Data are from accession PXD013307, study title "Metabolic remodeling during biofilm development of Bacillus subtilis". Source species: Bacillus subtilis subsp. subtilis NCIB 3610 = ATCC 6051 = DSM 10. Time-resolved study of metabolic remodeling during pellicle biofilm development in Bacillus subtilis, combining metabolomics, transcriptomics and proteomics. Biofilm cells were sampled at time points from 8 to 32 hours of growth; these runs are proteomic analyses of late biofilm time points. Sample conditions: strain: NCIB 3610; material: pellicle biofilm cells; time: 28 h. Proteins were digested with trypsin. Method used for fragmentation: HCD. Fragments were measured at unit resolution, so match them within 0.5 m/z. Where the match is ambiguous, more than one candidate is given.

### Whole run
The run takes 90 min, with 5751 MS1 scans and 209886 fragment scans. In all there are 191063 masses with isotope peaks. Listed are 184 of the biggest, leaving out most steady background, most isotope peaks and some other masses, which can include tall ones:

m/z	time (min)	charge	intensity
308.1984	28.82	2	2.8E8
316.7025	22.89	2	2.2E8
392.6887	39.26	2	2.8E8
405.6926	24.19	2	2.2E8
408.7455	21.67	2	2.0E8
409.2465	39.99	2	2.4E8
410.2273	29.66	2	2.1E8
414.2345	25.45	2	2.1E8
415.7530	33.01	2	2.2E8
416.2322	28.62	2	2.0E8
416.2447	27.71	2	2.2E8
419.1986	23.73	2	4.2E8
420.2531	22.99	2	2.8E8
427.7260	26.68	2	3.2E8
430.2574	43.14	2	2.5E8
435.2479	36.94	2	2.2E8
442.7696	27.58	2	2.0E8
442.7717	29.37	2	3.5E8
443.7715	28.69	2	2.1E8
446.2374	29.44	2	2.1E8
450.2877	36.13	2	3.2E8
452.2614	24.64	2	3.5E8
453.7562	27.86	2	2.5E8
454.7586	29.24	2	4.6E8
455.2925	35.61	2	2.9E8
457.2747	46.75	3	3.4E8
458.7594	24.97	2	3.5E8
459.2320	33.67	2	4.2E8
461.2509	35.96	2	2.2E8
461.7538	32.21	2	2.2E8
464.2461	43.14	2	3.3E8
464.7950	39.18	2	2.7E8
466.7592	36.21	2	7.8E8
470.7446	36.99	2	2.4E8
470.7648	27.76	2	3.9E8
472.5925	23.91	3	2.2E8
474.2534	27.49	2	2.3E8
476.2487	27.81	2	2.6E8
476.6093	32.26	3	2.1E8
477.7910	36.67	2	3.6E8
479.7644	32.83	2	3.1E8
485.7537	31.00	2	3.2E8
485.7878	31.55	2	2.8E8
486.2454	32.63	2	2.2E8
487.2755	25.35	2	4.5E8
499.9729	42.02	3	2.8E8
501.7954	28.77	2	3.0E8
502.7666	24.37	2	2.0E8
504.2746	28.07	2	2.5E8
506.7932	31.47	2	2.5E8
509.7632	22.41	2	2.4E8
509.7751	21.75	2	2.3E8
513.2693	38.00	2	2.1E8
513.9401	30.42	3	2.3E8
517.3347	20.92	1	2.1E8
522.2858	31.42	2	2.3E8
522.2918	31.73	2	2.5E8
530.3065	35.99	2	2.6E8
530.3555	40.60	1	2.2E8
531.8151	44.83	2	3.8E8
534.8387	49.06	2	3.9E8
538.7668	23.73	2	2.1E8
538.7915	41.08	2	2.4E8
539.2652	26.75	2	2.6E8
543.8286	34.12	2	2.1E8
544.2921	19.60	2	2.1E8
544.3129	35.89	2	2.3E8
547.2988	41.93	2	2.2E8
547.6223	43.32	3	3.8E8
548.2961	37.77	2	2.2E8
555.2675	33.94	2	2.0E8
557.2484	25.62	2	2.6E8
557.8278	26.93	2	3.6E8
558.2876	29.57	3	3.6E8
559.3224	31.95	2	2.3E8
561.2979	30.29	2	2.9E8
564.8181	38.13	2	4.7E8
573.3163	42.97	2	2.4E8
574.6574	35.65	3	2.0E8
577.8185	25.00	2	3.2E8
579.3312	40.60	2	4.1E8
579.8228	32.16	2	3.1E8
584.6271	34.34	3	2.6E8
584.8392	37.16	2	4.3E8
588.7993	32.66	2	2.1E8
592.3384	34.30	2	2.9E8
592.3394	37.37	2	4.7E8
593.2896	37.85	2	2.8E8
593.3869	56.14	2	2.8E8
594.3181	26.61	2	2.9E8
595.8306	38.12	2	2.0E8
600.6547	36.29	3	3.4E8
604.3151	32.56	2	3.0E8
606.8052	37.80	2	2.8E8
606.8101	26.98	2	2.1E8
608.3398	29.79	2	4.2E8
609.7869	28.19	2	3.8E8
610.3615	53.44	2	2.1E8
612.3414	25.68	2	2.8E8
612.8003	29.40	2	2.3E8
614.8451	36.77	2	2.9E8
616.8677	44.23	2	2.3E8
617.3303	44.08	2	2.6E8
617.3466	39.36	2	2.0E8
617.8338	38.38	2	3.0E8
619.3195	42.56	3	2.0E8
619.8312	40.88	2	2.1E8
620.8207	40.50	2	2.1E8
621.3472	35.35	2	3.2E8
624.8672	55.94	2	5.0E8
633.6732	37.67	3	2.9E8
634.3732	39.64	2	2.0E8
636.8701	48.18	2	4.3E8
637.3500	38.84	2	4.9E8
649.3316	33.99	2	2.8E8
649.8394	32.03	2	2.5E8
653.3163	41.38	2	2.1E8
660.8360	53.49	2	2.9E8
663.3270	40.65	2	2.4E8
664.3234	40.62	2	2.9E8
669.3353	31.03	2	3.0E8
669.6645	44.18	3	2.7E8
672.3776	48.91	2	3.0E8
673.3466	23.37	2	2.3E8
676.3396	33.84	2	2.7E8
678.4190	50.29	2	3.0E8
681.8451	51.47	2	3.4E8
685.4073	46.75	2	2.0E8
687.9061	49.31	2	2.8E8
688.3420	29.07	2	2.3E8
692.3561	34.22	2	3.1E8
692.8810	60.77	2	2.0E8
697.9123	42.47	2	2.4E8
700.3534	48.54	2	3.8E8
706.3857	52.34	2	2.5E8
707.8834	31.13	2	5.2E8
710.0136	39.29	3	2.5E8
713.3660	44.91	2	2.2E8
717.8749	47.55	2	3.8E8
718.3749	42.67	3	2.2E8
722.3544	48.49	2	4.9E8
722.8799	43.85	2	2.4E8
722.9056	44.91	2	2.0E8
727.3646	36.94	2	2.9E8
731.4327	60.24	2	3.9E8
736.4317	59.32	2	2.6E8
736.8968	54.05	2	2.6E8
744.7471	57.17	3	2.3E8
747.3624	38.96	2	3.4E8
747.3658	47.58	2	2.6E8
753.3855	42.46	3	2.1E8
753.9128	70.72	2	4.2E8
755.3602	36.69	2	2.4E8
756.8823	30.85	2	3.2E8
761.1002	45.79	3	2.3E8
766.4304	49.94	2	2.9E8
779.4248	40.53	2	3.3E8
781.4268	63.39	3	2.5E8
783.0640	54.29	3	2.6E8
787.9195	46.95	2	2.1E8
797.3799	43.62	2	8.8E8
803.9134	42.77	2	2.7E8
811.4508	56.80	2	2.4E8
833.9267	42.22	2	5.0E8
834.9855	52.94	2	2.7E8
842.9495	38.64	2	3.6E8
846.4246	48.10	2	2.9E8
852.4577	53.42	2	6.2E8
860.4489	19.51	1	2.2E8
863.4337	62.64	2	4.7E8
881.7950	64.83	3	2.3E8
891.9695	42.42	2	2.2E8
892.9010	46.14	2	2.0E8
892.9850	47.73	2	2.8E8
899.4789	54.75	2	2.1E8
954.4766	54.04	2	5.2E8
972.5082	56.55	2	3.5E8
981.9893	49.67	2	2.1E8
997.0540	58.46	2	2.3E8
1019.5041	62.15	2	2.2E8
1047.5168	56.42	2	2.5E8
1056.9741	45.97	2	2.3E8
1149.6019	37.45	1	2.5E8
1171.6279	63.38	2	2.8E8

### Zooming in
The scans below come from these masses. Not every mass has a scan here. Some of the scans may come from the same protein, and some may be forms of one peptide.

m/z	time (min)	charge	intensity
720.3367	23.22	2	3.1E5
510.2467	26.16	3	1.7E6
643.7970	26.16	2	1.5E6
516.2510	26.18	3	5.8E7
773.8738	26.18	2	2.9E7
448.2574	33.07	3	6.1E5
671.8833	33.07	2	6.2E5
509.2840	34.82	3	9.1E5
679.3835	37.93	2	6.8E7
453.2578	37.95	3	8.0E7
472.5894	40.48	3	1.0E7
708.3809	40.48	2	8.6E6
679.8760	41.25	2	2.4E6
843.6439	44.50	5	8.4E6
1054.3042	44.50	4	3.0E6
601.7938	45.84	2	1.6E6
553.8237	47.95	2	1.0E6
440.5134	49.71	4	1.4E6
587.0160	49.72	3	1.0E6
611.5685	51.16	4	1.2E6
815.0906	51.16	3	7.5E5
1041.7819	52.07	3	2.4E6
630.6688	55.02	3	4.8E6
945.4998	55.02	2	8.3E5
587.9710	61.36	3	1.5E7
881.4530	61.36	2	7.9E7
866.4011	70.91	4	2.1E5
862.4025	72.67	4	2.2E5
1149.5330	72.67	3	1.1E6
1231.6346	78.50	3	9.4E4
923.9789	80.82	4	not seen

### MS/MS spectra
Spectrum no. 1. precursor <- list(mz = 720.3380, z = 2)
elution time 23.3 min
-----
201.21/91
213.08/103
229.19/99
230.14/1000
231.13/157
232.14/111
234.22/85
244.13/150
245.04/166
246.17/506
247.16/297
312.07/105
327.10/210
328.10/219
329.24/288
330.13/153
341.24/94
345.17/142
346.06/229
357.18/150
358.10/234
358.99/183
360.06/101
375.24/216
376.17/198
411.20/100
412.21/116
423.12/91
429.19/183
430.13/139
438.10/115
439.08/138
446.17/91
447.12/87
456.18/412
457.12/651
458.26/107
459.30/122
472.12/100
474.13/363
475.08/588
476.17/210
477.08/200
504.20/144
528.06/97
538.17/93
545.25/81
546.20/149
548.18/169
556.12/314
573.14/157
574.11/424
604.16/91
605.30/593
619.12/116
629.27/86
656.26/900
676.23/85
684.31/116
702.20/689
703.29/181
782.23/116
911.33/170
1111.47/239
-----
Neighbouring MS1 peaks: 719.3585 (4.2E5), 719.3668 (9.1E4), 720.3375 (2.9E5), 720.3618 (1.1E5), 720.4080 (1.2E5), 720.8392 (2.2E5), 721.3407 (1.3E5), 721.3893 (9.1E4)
What it could be:
* TQVTVEYDENNK, probability 0.99
Protein: S-adenosylmethionine synthase (metK, P54419)
Explained peaks:
213.08  b2-NH3
230.14  b2
244.13  y2-NH3
312.07  b3-NH3
329.24  b3
357.18  y3-H2O
375.24  y3
412.21  b4-H2O
456.18  y7++
504.20  y4
556.12  y9++
619.12  y5
782.23  y6
911.33  y7
1111.47  y9

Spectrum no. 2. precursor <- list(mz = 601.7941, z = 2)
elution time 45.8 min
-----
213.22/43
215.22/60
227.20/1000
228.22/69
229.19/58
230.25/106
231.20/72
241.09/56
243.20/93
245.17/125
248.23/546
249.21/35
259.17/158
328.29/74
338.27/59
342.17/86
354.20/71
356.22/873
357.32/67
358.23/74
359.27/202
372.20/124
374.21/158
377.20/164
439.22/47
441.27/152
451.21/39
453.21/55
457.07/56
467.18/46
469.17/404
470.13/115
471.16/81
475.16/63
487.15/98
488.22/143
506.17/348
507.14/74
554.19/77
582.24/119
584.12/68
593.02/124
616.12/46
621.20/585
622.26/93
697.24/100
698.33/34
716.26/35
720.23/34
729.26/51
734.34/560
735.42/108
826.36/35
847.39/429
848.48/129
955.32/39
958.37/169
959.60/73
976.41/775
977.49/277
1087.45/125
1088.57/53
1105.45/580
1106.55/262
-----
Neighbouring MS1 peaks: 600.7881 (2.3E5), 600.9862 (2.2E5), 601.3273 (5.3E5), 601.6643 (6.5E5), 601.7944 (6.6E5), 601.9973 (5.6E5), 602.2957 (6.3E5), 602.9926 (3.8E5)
What it could be:
* PEELIDEETK, probability 0.99
Protein: S-adenosylmethionine synthase (metK, P54419)
Explained peaks:
227.20  b2
248.23  y2
356.22  b3
357.32  b3 13C
377.20  y3
441.27  a4
451.21  b4-H2O
469.17  b4
470.13  b4 13C
488.22  y4-H2O
506.17  y4
507.14  y4 13C
582.24  b5
593.02  precursor-H2O++
621.20  y5
622.26  y5 13C
697.24  b6
698.33  b6 13C
716.26  y6-H2O
734.34  y6
735.42  y6 13C
826.36  b7
847.39  y7
848.48  y7 13C
955.32  b8
958.37  y8-H2O
976.41  y8
977.49  y8 13C
1087.45  y9-H2O
1088.57  y9-H2O 13C
1105.45  y9
1106.55  y9 13C

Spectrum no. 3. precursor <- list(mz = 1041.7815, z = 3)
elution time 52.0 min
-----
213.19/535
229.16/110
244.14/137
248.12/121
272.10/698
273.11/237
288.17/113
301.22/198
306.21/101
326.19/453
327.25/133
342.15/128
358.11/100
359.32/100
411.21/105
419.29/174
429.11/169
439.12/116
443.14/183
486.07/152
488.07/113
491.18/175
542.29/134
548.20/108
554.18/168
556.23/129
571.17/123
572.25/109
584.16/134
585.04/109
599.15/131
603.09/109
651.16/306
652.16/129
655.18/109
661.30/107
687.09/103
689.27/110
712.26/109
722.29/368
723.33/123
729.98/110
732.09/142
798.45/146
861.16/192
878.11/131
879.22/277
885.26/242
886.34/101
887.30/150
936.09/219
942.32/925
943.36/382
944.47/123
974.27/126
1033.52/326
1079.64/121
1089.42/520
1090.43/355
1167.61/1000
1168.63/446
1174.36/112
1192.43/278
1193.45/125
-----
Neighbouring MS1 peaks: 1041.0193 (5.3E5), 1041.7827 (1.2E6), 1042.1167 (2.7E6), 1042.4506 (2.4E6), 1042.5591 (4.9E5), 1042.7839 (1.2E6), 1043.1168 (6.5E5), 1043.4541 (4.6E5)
What it could be:
* EGTMSDEEIEAIGAGDQGLMFGYAC[Carbamidomethyl]NETK, probability 0.90
Protein: S-adenosylmethionine synthase (metK, P54419)
Explained peaks:
248.12  y2
288.17  b3
326.19  y5++
443.14  y7++
491.18  y4
651.16  y5
652.16  y5 13C
722.29  y6
723.33  y6 13C
879.22  b8
885.26  y7
886.34  y7 13C
942.32  y8
943.36  y8 13C
974.27  b9-H2O
1089.42  y9
1090.43  y9 13C
1174.36  b11-H2O
1192.43  b11
1193.45  b11 13C

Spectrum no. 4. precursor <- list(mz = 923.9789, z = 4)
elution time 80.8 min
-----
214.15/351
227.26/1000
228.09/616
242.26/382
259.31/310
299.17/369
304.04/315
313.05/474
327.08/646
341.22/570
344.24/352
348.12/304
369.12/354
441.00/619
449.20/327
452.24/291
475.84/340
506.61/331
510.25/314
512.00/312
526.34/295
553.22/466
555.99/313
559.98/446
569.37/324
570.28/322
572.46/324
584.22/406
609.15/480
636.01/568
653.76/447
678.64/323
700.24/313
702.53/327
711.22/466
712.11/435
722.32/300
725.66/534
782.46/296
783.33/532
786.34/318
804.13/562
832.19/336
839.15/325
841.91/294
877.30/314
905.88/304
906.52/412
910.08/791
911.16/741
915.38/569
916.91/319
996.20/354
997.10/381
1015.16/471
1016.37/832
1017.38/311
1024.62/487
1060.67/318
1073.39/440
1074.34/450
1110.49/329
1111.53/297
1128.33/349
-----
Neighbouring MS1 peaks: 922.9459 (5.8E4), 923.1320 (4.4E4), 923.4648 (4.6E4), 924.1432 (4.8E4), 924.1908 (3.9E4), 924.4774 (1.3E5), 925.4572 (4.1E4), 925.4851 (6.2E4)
What it could be:
* NIVAAELADSC[Carbamidomethyl]EVQLAYAIGVAQPVSISINTFGSGK, probability 0.90
Protein: S-adenosylmethionine synthase (metK, P54419)
Explained peaks:
299.17  a3
327.08  b3
348.12  y4
452.24  b5-NH3
711.22  b7
782.46  b8
1016.37  b19++
1110.49  y11

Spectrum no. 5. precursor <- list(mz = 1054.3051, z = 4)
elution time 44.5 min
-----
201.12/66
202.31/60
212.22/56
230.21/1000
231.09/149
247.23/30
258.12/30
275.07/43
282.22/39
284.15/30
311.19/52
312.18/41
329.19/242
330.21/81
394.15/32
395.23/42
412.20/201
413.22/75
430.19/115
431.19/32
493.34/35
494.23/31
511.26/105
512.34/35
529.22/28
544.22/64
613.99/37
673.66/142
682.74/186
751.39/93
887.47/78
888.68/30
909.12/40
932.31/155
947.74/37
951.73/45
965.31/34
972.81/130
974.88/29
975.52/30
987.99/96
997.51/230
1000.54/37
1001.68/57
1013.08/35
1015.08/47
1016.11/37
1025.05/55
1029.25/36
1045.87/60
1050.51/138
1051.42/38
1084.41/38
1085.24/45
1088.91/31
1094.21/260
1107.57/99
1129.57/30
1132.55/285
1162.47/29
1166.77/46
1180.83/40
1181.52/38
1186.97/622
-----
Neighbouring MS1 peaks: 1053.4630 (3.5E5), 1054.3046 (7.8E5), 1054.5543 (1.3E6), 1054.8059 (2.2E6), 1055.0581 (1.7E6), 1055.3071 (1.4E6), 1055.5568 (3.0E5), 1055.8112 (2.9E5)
What it could be:
* TQVTVEYDENNKPVRIDAIVISTQHHPEITLEQIQR, probability 0.98
Protein: S-adenosylmethionine synthase (metK, P54419)
Explained peaks:
230.21  b2
311.19  b3-H2O
329.19  b3
412.20  b4-H2O
430.19  b4
431.19  b4 13C
511.26  b5-H2O
529.22  b5
544.22  y4
682.74  y11++
1000.54  y8
1107.57  y19++
1129.57  y9
1162.47  b10-NH3

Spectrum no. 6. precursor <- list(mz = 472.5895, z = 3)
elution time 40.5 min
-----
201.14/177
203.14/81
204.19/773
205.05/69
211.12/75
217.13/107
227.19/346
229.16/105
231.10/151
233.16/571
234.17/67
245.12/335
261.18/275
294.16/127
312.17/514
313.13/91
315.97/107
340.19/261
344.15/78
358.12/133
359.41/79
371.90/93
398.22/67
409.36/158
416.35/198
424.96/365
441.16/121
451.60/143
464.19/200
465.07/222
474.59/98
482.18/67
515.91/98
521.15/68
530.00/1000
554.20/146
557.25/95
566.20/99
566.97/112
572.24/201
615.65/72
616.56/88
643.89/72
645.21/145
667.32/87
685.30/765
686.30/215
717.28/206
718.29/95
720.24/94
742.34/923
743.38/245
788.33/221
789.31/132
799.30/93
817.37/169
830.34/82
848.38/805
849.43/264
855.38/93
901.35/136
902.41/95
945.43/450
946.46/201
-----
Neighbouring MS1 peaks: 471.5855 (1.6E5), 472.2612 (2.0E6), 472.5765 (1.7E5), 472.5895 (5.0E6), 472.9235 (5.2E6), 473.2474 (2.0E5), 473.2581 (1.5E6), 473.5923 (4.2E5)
What it could be:
* EDILPYLRPDGK, probability 0.99
Protein: S-adenosylmethionine synthase (metK, P54419)
Explained peaks:
204.19  y2
245.12  b2
358.12  b3
398.22  y4-H2O
424.96  y7++
530.00  y9++
554.20  y5-H2O
572.24  y5
643.89  y11++
685.30  y6
686.30  y6 13C
848.38  y7
849.43  y7 13C
945.43  y8
946.46  y8 13C

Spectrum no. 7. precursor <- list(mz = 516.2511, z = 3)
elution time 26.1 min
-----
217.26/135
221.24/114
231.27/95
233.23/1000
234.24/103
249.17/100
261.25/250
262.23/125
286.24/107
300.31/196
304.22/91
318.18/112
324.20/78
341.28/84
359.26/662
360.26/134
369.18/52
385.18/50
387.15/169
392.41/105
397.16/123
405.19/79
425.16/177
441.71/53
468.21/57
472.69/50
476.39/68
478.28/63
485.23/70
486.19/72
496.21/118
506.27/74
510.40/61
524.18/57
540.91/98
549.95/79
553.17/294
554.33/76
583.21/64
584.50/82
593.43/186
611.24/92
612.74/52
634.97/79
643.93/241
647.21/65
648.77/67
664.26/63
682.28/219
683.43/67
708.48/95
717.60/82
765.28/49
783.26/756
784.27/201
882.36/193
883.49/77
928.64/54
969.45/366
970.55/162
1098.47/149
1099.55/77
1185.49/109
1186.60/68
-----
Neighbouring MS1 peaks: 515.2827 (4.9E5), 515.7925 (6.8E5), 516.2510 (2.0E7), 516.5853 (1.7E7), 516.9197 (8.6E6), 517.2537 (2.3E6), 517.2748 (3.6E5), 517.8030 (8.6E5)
What it could be:
* LFTSESVTEGHPDK, probability 0.99
Protein: S-adenosylmethionine synthase (metK, P54419)
Explained peaks:
233.23  a2
261.25  b2
359.26  y3
360.26  y3 13C
392.41  y7++
441.71  y8++
476.39  y9-H2O++
478.28  y4-H2O
485.23  y9++
496.21  y4
540.91  y10-H2O++
549.95  y10++
553.17  y5
554.33  y5 13C
593.43  y11++
643.93  y12++
647.21  b6-H2O
664.26  y6-H2O
682.28  y6
683.43  y6 13C
708.48  y13-H2O++
717.60  y13++
765.28  y7-H2O
783.26  y7
784.27  y7 13C
882.36  y8
883.49  y8 13C
969.45  y9
970.55  y9 13C
1098.47  y10
1099.55  y10 13C
1185.49  y11
1186.60  y11 13C

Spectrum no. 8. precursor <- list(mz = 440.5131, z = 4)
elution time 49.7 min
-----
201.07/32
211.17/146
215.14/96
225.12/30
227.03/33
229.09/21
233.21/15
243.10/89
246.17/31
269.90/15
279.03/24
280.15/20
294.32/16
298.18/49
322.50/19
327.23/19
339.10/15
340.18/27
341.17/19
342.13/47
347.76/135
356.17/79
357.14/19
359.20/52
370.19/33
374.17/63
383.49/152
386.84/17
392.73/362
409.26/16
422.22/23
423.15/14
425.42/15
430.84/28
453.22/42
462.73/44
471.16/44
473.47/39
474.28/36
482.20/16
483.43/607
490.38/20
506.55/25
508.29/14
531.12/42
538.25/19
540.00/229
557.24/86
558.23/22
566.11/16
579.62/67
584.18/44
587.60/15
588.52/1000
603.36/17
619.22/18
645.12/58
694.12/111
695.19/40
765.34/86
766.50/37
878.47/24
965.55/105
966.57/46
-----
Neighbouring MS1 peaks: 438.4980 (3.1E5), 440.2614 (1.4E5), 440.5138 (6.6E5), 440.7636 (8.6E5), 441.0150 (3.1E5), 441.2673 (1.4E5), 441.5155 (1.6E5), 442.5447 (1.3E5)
What it could be:
* ELMPLPISLAHK[Butyryl]LAR, probability 0.90
Protein: S-adenosylmethionine synthase (metK, P54419)
Explained peaks:
215.14  a2
225.12  b2-H2O
229.09  y2-NH3
243.10  b2
246.17  y2
342.13  y3-NH3
347.76  y5++
356.17  b3-H2O
357.14  b3-H2O 13C
359.20  y3
374.17  b3
383.49  y6++
392.73  y10+++
453.22  b4-H2O
471.16  b4
483.43  y8++
540.00  y9++
557.24  y4
558.23  y4 13C
584.18  b5
588.52  y10++
645.12  y11++
765.34  y6
766.50  y6 13C
878.47  y7
965.55  y8
966.57  y8 13C

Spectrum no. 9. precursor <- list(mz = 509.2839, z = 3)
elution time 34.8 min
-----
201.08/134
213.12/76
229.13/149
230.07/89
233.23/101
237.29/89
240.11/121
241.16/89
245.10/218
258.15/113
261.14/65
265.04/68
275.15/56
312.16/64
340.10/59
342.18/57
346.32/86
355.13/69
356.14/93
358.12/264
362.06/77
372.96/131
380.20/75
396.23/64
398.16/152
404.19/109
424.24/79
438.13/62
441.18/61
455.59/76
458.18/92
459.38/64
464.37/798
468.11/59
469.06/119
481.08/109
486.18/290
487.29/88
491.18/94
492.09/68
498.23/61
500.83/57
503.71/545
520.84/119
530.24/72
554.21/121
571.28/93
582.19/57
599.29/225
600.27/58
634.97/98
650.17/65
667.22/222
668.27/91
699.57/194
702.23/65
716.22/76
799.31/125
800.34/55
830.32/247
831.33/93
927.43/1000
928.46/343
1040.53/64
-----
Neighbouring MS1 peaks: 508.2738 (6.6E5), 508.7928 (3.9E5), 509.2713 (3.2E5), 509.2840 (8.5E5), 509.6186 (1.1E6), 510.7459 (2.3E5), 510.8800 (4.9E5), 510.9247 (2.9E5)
What it could be:
* KEDILPYLRPD[Dehydrated]GK, probability 0.85
* other, probability 0.15
Protein: S-adenosylmethionine synthase (metK, P54419)
Explained peaks:
240.11  b2-H2O
258.15  b2
355.13  b3-H2O
356.14  b3-NH3
372.96  b3
380.20  y4-H2O
398.16  y4
458.18  a4
464.37  y8++
468.11  b4-H2O
469.06  b4-NH3
486.18  b4
487.29  b4 13C
520.84  y9++
554.21  y5
571.28  a5
582.19  b5-NH3
599.29  b5
600.27  b5 13C
634.97  y11++
667.22  y6
668.27  y6 13C
699.57  y12++
830.32  y7
831.33  y7 13C
927.43  y8
928.46  y8 13C
1040.53  y9

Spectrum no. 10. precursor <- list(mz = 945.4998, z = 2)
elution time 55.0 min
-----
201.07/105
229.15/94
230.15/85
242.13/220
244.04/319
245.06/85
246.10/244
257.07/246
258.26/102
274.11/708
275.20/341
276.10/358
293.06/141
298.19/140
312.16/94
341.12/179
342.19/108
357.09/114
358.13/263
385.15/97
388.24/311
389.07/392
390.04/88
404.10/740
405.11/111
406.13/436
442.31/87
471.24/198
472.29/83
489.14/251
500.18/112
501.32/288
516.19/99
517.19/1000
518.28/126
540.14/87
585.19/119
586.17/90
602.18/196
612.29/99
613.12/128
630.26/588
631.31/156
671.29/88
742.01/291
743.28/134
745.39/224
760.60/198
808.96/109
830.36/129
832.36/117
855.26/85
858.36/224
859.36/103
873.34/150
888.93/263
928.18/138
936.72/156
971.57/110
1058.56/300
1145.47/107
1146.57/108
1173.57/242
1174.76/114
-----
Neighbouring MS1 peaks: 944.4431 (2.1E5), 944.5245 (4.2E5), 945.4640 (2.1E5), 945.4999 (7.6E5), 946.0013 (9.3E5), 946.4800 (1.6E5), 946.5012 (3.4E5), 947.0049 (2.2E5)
What it could be:
* IC[Carbamidomethyl]DQISDSILDEILKK, probability 0.99
Protein: S-adenosylmethionine synthase (metK, P54419)
Explained peaks:
246.10  a2
257.07  y2-H2O or b2-NH3
274.11  b2
275.20  y2
388.24  y3
389.07  b3
390.04  b3 13C
489.14  a4
500.18  b4-NH3
501.32  y4
517.19  b4
518.28  b4 13C
602.18  a5
612.29  b5-H2O or y5-H2O
613.12  b5-NH3
630.26  b5
631.31  b5 13C
745.39  y6
808.96  y14++
832.36  b7
858.36  y7
859.36  y7 13C
888.93  y15++
936.72  precursor-H2O++
971.57  y8
1058.56  y9
1145.47  b10
1173.57  y10
1174.76  y10 13C

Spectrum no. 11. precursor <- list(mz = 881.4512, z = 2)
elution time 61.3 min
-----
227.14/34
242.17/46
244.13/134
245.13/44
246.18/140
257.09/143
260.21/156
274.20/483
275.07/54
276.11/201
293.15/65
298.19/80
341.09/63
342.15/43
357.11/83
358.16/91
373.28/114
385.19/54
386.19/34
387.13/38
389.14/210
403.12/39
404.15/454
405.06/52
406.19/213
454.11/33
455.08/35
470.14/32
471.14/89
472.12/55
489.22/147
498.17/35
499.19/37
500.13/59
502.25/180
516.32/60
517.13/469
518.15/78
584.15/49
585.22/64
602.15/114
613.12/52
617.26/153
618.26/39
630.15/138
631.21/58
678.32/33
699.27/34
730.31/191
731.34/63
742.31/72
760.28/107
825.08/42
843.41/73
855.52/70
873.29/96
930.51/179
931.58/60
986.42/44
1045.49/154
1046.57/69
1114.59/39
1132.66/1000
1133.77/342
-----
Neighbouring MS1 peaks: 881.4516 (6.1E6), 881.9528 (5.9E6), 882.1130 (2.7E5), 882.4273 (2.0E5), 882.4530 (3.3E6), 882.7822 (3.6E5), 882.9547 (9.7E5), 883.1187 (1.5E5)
Compared with scan 10, the neutral mass is about 128.10 Da lighter. The peaks in common include that scan's b2, b3, b4 and b5. Shifted by that mass: that scan's y3 to 260.21 (y2 here), y4 to 373.28 (y3 here), y6 to 617.26 (y5 here), y7 to 730.31 (y6 here), y8 to 843.41 (y7 here).
What it could be:
* IC[Carbamidomethyl]DQISDSILDEILK, probability 0.99
Protein: S-adenosylmethionine synthase (metK, P54419)
Explained peaks:
242.17  y2-H2O
246.18  a2
257.09  b2-NH3
260.21  y2
274.20  b2
373.28  y3
389.14  b3
489.22  a4
499.19  b4-H2O
500.13  b4-NH3
502.25  y4
517.13  b4
518.15  b4 13C
602.15  a5
613.12  b5-NH3
617.26  y5
618.26  y5 13C
630.15  b5
631.21  b5 13C
699.27  b6-H2O
730.31  y6
731.34  y6 13C
843.41  y7
930.51  y8
931.58  y8 13C
1045.49  y9
1046.57  y9 13C
1114.59  y10-H2O
1132.66  y10
1133.77  y10 13C

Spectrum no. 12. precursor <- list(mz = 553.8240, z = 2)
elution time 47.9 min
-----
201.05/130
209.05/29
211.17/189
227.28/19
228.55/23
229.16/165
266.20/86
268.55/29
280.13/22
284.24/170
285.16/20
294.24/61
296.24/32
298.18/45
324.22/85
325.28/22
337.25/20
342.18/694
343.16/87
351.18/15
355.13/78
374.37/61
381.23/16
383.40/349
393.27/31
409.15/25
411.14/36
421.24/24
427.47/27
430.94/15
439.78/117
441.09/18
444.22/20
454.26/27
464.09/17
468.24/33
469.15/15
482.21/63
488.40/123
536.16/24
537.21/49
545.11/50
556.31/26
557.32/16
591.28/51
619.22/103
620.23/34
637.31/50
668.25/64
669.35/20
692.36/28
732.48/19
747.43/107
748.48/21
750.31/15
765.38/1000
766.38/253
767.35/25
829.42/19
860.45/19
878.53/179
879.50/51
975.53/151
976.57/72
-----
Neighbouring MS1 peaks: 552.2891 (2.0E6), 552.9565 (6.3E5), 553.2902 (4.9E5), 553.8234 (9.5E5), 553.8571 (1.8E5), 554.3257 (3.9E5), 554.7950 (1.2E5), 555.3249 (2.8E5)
What it could be:
* MPLPISLAHK, probability 0.99
Protein: S-adenosylmethionine synthase (metK, P54419)
Explained peaks:
201.05  a2
211.17  b2-H2O
229.16  b2
266.20  y2-H2O
284.24  y2
324.22  b3-H2O
337.25  y3-H2O
342.18  b3
355.13  y3
383.40  y7++
411.14  a4
421.24  b4-H2O
439.78  y8++
468.24  y4
488.40  y9++
537.21  y5-H2O
747.43  y7-H2O
765.38  y7
766.38  y7 13C
860.45  y8-H2O
878.53  y8
879.50  y8 13C
975.53  y9
976.57  y9 13C

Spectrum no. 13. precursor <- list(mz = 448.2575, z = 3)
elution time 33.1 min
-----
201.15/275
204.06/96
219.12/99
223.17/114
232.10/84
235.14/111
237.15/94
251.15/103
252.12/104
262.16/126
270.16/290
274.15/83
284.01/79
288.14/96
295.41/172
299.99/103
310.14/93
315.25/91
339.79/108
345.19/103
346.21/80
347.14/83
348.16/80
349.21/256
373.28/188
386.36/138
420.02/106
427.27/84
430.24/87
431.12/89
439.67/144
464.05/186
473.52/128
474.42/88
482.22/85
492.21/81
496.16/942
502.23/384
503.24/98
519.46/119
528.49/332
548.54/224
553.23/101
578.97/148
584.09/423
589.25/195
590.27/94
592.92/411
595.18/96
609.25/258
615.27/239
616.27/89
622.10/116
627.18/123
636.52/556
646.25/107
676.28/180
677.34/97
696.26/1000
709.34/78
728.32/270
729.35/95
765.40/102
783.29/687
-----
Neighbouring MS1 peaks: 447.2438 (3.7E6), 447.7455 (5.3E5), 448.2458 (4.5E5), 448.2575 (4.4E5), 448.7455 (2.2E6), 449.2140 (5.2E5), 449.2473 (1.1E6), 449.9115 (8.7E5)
What it could be:
* ASEEK[Butyryl]LIEVVR, probability 0.50
* other, probability 0.50
Protein: S-adenosylmethionine synthase (metK, P54419), if the peptide is right
Explained peaks:
274.15  y2
288.14  b3
373.28  y3
502.23  y4
503.24  y4 13C
528.49  y8++
592.92  y9++
615.27  b5 or y5
636.52  y10++
728.32  b6 or y6

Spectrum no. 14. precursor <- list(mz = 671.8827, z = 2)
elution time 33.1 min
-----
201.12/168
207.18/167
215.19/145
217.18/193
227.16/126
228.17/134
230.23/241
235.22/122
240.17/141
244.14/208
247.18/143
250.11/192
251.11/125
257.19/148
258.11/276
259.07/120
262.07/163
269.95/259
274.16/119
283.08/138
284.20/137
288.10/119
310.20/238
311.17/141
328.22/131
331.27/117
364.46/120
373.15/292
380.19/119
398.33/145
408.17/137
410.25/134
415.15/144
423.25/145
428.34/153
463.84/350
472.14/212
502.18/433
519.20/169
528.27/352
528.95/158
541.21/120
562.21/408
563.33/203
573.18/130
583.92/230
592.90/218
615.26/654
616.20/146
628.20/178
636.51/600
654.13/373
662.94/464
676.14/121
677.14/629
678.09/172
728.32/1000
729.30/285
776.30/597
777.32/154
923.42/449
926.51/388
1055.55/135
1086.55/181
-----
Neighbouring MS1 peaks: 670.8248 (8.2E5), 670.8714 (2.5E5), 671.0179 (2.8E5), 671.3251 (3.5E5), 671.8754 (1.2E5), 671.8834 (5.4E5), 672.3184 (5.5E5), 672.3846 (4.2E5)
What it could be:
* ASEEK[Butyryl]LIEVVR, probability 0.75
* other, probability 0.25
Protein: S-adenosylmethionine synthase (metK, P54419), if the peptide is right
Explained peaks:
269.95  b3-H2O
274.16  y2
288.10  b3
373.15  y3
463.84  y7++
502.18  y4
528.27  y8++
592.90  y9++
615.26  y5
616.20  y5 13C
636.51  y10++
662.94  precursor-H2O++
728.32  y6 or b6
926.51  y7
1055.55  y8

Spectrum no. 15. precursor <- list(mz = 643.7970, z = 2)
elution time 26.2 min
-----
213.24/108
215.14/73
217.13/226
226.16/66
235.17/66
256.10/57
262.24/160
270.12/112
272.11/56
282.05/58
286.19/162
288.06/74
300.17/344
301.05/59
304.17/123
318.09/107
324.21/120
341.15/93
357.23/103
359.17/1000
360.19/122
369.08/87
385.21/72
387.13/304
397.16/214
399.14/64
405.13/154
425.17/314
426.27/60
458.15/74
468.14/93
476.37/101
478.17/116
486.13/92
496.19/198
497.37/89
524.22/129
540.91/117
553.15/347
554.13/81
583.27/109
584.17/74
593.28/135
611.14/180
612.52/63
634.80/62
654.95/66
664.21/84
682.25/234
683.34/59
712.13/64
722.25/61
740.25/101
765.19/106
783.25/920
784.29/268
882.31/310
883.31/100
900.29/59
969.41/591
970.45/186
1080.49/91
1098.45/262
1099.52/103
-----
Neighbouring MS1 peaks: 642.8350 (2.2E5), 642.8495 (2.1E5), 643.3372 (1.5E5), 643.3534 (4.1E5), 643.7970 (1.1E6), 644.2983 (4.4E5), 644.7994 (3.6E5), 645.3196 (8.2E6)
Compared with scan 7, this peptide measures about 260.15 Da lighter. The two peak together, so the shorter may have broken off the longer in the ion source. Shared peaks include that scan's y4, y5, y6, y7, y8, y9, y10 and y11++.
What it could be:
* TSESVTEGHPDK, probability 0.99
Protein: S-adenosylmethionine synthase (metK, P54419)
Explained peaks:
262.24  y2
300.17  b3-H2O
318.09  b3
341.15  y3-H2O
359.17  y3
360.19  y3 13C
387.13  b4-H2O
405.13  b4
478.17  y4-H2O
486.13  b5-H2O
496.19  y4
497.37  y4 13C
553.15  y5
554.13  y5 13C
593.28  y11++
634.80  precursor-H2O++
664.21  y6-H2O
682.25  y6
683.34  y6 13C
783.25  y7
784.29  y7 13C
882.31  y8
883.31  y8 13C
900.29  a9
969.41  y9
970.45  y9 13C
1080.49  y10-H2O
1098.45  y10
1099.52  y10 13C

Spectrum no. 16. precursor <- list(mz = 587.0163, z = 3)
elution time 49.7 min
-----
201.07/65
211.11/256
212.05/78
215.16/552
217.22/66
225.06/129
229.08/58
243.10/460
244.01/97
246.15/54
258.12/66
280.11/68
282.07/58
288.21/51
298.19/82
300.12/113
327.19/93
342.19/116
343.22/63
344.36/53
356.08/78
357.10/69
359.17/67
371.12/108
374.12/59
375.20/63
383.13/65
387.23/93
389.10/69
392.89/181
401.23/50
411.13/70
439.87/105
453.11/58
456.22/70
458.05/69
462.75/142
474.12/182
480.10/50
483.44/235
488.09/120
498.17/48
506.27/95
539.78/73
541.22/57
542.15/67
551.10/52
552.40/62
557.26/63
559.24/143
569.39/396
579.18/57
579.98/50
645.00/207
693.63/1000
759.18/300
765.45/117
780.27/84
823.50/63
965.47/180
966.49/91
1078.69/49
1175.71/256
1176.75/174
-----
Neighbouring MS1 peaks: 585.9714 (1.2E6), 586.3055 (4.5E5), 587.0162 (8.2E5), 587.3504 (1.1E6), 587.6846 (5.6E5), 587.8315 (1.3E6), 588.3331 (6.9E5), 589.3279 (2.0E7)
The same neutral mass as scan 8, in a different charge state and at about the same time. Recurring here: that scan's y3, y4, y6, y8, y8++, y9++, y10+++ and y11++.
What it could be:
* ELMPLPISLAHK[Butyryl]LAR, probability 0.85
* other, probability 0.15
Protein: S-adenosylmethionine synthase (metK, P54419)
Explained peaks:
215.16  a2
225.06  b2-H2O
229.08  y2-NH3
243.10  b2
246.15  y2
342.19  y3-NH3
356.08  b3-H2O
359.17  y3
374.12  b3
392.89  y10+++
439.87  y7++
453.11  b4-H2O
462.75  y12+++
483.44  y8++
539.78  y9++
557.26  y4
645.00  y11++
693.63  y12++
759.18  y13++
765.45  y6
965.47  y8
966.49  y8 13C
1078.69  y9
1175.71  y10
1176.75  y10 13C

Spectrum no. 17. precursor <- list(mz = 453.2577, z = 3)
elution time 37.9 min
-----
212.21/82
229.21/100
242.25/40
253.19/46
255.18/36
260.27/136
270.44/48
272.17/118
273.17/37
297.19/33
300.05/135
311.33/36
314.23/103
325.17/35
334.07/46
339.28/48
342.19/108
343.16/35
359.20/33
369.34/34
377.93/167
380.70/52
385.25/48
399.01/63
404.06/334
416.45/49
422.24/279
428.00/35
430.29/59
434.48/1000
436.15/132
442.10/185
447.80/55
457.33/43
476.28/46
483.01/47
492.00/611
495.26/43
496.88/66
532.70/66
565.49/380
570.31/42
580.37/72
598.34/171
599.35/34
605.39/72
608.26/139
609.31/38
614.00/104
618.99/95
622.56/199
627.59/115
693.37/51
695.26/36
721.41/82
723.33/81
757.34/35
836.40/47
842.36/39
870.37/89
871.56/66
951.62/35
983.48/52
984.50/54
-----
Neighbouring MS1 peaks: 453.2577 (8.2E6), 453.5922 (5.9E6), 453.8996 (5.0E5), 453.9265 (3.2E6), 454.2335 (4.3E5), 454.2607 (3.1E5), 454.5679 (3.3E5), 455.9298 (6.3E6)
What it could be:
* NNFDLRPAGIIK, probability 0.99
Protein: S-adenosylmethionine synthase (metK, P54419)
Explained peaks:
212.21  b2-NH3
229.21  b2
260.27  y2
300.05  y6++
359.20  b3-NH3
377.93  y7++
380.70  b6++
430.29  y4
434.48  y8++
492.00  y9++
565.49  y10++
598.34  y6
599.35  y6 13C
622.56  y11++

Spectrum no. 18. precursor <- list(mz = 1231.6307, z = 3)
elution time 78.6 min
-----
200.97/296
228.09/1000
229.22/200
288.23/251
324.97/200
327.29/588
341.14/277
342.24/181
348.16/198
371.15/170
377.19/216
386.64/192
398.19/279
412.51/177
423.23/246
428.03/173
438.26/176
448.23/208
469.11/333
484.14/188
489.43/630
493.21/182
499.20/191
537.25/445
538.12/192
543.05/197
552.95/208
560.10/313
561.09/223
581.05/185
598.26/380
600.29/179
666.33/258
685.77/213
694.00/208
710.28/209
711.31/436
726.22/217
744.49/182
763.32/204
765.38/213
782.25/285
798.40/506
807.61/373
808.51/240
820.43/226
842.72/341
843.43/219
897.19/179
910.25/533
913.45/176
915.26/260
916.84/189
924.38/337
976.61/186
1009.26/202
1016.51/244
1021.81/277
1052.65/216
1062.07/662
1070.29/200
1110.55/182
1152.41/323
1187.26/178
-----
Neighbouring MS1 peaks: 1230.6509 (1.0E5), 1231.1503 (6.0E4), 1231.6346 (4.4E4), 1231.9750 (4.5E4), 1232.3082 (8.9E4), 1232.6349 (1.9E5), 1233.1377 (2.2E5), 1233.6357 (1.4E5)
The same neutral mass as scan 4, in a different charge state, but 2 min earlier. The peaks in common include that scan's b3, b7, b8, b19++, y4 and y11.
What it could be:
* NIVAAELADSC[Carbamidomethyl]EVQLAYAIGVAQPVSISINTFGSGK, probability 0.90
Protein: S-adenosylmethionine synthase (metK, P54419)
Explained peaks:
228.09  b2
327.29  b3
348.16  y4
398.19  b4
469.11  b5
598.26  b6
710.28  y7
711.31  b7
765.38  b8-NH3
782.25  b8
910.25  y9
1016.51  b19++
1110.55  y11

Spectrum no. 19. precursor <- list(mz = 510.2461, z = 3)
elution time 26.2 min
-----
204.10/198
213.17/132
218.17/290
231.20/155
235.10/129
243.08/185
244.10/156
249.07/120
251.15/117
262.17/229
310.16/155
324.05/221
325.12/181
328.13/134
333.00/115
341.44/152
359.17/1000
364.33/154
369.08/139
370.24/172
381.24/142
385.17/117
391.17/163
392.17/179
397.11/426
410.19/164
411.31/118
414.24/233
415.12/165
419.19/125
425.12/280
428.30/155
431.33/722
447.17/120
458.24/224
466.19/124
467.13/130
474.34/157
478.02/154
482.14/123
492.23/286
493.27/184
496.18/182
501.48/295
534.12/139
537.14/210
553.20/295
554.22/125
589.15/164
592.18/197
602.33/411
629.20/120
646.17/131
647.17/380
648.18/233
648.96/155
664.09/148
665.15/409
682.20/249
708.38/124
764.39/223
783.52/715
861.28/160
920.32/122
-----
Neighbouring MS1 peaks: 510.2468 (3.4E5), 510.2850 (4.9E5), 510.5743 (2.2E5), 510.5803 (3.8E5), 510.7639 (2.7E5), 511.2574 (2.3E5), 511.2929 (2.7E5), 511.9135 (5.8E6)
What it could be:
* LFTSES[Dehydrated]VTEGHPDK, probability 0.30
* LFT[Dehydrated]SESVTEGHPDK, probability 0.20
* LFTSE[Dehydrated]SVTEGHPDK, probability 0.20
* LFTS[Dehydrated]ESVTEGHPDK, probability 0.15
* other, probability 0.15
Protein: S-adenosylmethionine synthase (metK, P54419)
Explained peaks for the first candidate:
243.08  b2-H2O
262.17  y2
359.17  y3
392.17  y7++
496.18  y4
553.20  y5
554.22  y5 13C
629.20  b6-H2O
647.17  b6
682.20  y6
708.38  y13++
783.52  y7

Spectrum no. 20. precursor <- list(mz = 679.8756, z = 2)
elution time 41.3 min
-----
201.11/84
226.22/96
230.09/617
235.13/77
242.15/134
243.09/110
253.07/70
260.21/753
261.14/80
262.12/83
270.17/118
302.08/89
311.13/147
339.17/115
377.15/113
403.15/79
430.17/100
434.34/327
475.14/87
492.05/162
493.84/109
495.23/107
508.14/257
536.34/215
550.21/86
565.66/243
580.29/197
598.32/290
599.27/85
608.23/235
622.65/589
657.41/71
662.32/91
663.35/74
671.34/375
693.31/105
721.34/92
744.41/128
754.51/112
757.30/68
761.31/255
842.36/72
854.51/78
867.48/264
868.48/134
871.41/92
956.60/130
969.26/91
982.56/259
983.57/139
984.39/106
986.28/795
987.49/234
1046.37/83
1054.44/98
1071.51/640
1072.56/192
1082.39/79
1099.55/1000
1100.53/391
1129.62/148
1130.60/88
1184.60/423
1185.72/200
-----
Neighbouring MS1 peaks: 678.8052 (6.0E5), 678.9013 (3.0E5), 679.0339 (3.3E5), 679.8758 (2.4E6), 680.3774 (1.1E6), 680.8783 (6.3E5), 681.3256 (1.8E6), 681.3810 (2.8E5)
Compared with scan 17, the neutral mass is about 0.99 Da heavier. Recurring here: that scan's y2, y4, y6, y8++ and y11++.
What it could be:
* N[Deamidated]NFDLRPAGIIK, probability 0.60
* NN[Deamidated]FDLRPAGIIK, probability 0.35
Protein: S-adenosylmethionine synthase (metK, P54419)
Explained peaks for the first candidate:
230.09  b2
242.15  y2-H2O
260.21  y2
377.15  b3
430.17  y4
434.34  y8++
475.14  b4-NH3
492.05  b4
493.84  b9++
598.32  y6
599.27  y6 13C
622.65  y11++
754.51  y7
761.31  b6
867.48  y8
868.48  y8 13C
982.56  y9
983.57  y9 13C
986.28  b9
1082.39  b10-NH3
1099.55  b10
1100.53  b10 13C
1129.62  y10
1130.60  y10 13C

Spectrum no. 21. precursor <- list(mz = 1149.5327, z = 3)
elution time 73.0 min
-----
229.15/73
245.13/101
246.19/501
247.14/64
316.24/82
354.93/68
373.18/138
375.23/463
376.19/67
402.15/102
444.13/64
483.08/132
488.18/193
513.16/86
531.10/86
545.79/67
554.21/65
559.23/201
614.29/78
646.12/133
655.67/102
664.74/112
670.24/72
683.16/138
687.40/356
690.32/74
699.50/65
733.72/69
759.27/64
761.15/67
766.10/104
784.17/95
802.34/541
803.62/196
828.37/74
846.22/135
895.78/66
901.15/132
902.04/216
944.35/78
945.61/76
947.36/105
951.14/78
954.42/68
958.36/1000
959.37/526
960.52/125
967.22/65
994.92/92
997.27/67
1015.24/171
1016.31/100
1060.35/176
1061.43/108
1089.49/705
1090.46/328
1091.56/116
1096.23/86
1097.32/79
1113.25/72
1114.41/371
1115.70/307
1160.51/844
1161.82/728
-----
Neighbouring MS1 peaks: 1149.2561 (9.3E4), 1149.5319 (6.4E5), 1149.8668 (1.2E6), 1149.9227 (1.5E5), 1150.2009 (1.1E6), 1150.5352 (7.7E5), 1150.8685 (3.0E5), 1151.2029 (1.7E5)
What it could be:
* YGFDAETC[Carbamidomethyl]AVLTSIDEQSADIAMGVDQALEAR, probability 0.99
Protein: S-adenosylmethionine synthase (metK, P54419)
Explained peaks:
229.15  y2-NH3
246.19  y2
375.23  y3
376.19  y3 13C
483.08  b4
488.18  y4
554.21  b5
559.23  y5
664.74  b12++
670.24  y6-NH3
683.16  b6
687.40  y6
784.17  b7
802.34  y7
944.35  b8
958.36  y9
959.37  y9 13C
994.92  b18++
997.27  b9-H2O
1015.24  b9
1016.31  b9 13C
1060.35  y20++
1089.49  y10
1090.46  y10 13C
1114.41  b10
1160.51  y11

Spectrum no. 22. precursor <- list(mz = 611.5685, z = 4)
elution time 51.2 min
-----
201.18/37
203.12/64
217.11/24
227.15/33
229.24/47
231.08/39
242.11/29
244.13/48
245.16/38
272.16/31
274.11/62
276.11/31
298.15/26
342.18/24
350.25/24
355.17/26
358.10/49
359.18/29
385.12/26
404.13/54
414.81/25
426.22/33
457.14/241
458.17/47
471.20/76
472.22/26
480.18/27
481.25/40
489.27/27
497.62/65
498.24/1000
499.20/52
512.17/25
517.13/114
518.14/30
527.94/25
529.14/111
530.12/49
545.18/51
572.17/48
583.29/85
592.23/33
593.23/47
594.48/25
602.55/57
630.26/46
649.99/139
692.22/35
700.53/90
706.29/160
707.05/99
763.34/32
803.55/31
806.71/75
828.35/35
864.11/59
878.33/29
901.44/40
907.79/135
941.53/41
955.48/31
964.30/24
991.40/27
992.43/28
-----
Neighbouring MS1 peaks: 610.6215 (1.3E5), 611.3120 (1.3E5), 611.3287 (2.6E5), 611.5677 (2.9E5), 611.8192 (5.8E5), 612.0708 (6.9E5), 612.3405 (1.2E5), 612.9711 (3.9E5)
Compared with scan 10, the neutral mass is about 553.26 Da heavier. The peaks in common include that scan's b2, b4 and b5. Shifted by that mass: scan 10's y2 to 828.35 (y7 here), y3 to 941.53 (y8 here).
What it could be:
* IC[Carbamidomethyl]DQISDSILDEILKKDPNAR, probability 0.99
Protein: S-adenosylmethionine synthase (metK, P54419)
Explained peaks:
274.11  b2
457.14  y4
458.17  y4 13C
517.13  b4
518.14  b4 13C
572.17  y5
583.29  y10-H2O++
592.23  y10++
630.26  b5
649.99  y11++
706.29  y12++
828.35  y7
907.79  y16++
941.53  y8

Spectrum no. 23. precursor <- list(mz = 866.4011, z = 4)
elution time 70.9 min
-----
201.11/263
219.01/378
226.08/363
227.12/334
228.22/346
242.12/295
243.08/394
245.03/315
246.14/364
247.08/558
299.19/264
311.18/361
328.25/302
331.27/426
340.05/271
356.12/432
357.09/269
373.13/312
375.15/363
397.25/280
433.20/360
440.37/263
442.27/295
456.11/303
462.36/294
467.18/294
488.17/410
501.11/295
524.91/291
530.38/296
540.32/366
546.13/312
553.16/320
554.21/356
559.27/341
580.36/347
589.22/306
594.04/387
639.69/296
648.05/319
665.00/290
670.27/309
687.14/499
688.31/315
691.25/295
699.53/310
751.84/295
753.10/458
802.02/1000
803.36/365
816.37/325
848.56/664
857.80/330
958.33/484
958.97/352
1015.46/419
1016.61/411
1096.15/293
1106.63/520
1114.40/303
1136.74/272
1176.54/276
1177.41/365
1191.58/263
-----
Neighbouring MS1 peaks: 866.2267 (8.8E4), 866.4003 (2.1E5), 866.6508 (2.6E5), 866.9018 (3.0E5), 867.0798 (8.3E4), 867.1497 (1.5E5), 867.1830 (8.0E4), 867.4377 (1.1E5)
Compared with scan 21, this peptide measures about 16.00 Da heavier. Recurring here: scan 21's b9, b10, y2, y3, y4, y5, y6 and y9. Moved by the same mass: scan 21's y11 to 1176.54.
What it could be:
* YGFDAETC[Carbamidomethyl]AVLTSIDEQSADIAM[Oxidation]GVDQALEAR, probability 0.90
Protein: S-adenosylmethionine synthase (metK, P54419)
Explained peaks:
242.12  b4++
246.14  y2
340.05  a3
375.15  y3
488.17  y4
554.21  b5
559.27  y5
687.14  y6
958.33  y9
1015.46  b9
1114.40  b10
1176.54  y11

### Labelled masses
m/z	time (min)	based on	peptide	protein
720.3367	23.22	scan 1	TQVTVEYDENNK	metK
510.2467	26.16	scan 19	LFTSES[Dehydrated]VTEGHPDK (site uncertain)	metK
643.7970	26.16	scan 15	TSESVTEGHPDK	metK
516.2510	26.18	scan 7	LFTSESVTEGHPDK	metK
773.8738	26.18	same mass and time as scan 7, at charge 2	LFTSESVTEGHPDK	metK
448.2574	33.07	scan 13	ASEEK[Butyryl]LIEVVR (uncertain)	metK, if the peptide is right
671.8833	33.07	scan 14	ASEEK[Butyryl]LIEVVR (uncertain)	metK, if the peptide is right
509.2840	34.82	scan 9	KEDILPYLRPD[Dehydrated]GK	metK
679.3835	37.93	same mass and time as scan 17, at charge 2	NNFDLRPAGIIK	metK
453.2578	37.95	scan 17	NNFDLRPAGIIK	metK
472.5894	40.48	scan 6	EDILPYLRPDGK	metK
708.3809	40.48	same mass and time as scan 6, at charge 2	EDILPYLRPDGK	metK
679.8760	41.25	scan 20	N[Deamidated]NFDLRPAGIIK (site uncertain)	metK
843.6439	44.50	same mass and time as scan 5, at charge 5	TQVTVEYDENNKPVRIDAIVISTQHHPEITLEQIQR	metK
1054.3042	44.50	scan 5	TQVTVEYDENNKPVRIDAIVISTQHHPEITLEQIQR	metK
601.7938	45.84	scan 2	PEELIDEETK	metK
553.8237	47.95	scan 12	MPLPISLAHK	metK
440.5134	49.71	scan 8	ELMPLPISLAHK[Butyryl]LAR	metK
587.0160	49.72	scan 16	ELMPLPISLAHK[Butyryl]LAR	metK
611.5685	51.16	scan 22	IC[Carbamidomethyl]DQISDSILDEILKKDPNAR	metK
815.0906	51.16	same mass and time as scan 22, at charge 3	IC[Carbamidomethyl]DQISDSILDEILKKDPNAR	metK
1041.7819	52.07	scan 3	EGTMSDEEIEAIGAGDQGLMFGYAC[Carbamidomethyl]NETK	metK
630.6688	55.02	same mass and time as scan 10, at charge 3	IC[Carbamidomethyl]DQISDSILDEILKK	metK
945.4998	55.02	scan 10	IC[Carbamidomethyl]DQISDSILDEILKK	metK
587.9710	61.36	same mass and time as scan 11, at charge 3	IC[Carbamidomethyl]DQISDSILDEILK	metK
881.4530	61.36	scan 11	IC[Carbamidomethyl]DQISDSILDEILK	metK
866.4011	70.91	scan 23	YGFDAETC[Carbamidomethyl]AVLTSIDEQSADIAM[Oxidation]GVDQALEAR	metK
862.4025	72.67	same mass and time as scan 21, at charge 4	YGFDAETC[Carbamidomethyl]AVLTSIDEQSADIAMGVDQALEAR	metK
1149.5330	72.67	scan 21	YGFDAETC[Carbamidomethyl]AVLTSIDEQSADIAMGVDQALEAR	metK
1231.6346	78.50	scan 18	NIVAAELADSC[Carbamidomethyl]EVQLAYAIGVAQPVSISINTFGSGK	metK
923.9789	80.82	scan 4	NIVAAELADSC[Carbamidomethyl]EVQLAYAIGVAQPVSISINTFGSGK	metK

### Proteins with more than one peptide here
- Scans 1, 2, 3, 4, 5, 6, 7, 8, 9, 10, 11, 12, 15, 16, 17, 18, 19, 20, 21, 22 and 23: 16 peptides of S-adenosylmethionine synthase (metK, P54419). These scans cover residues 7-41, 85-160, 167-215, 227-236, 299-334 and 346-357 of its 400 residues. Scans 13 and 14 may belong here too.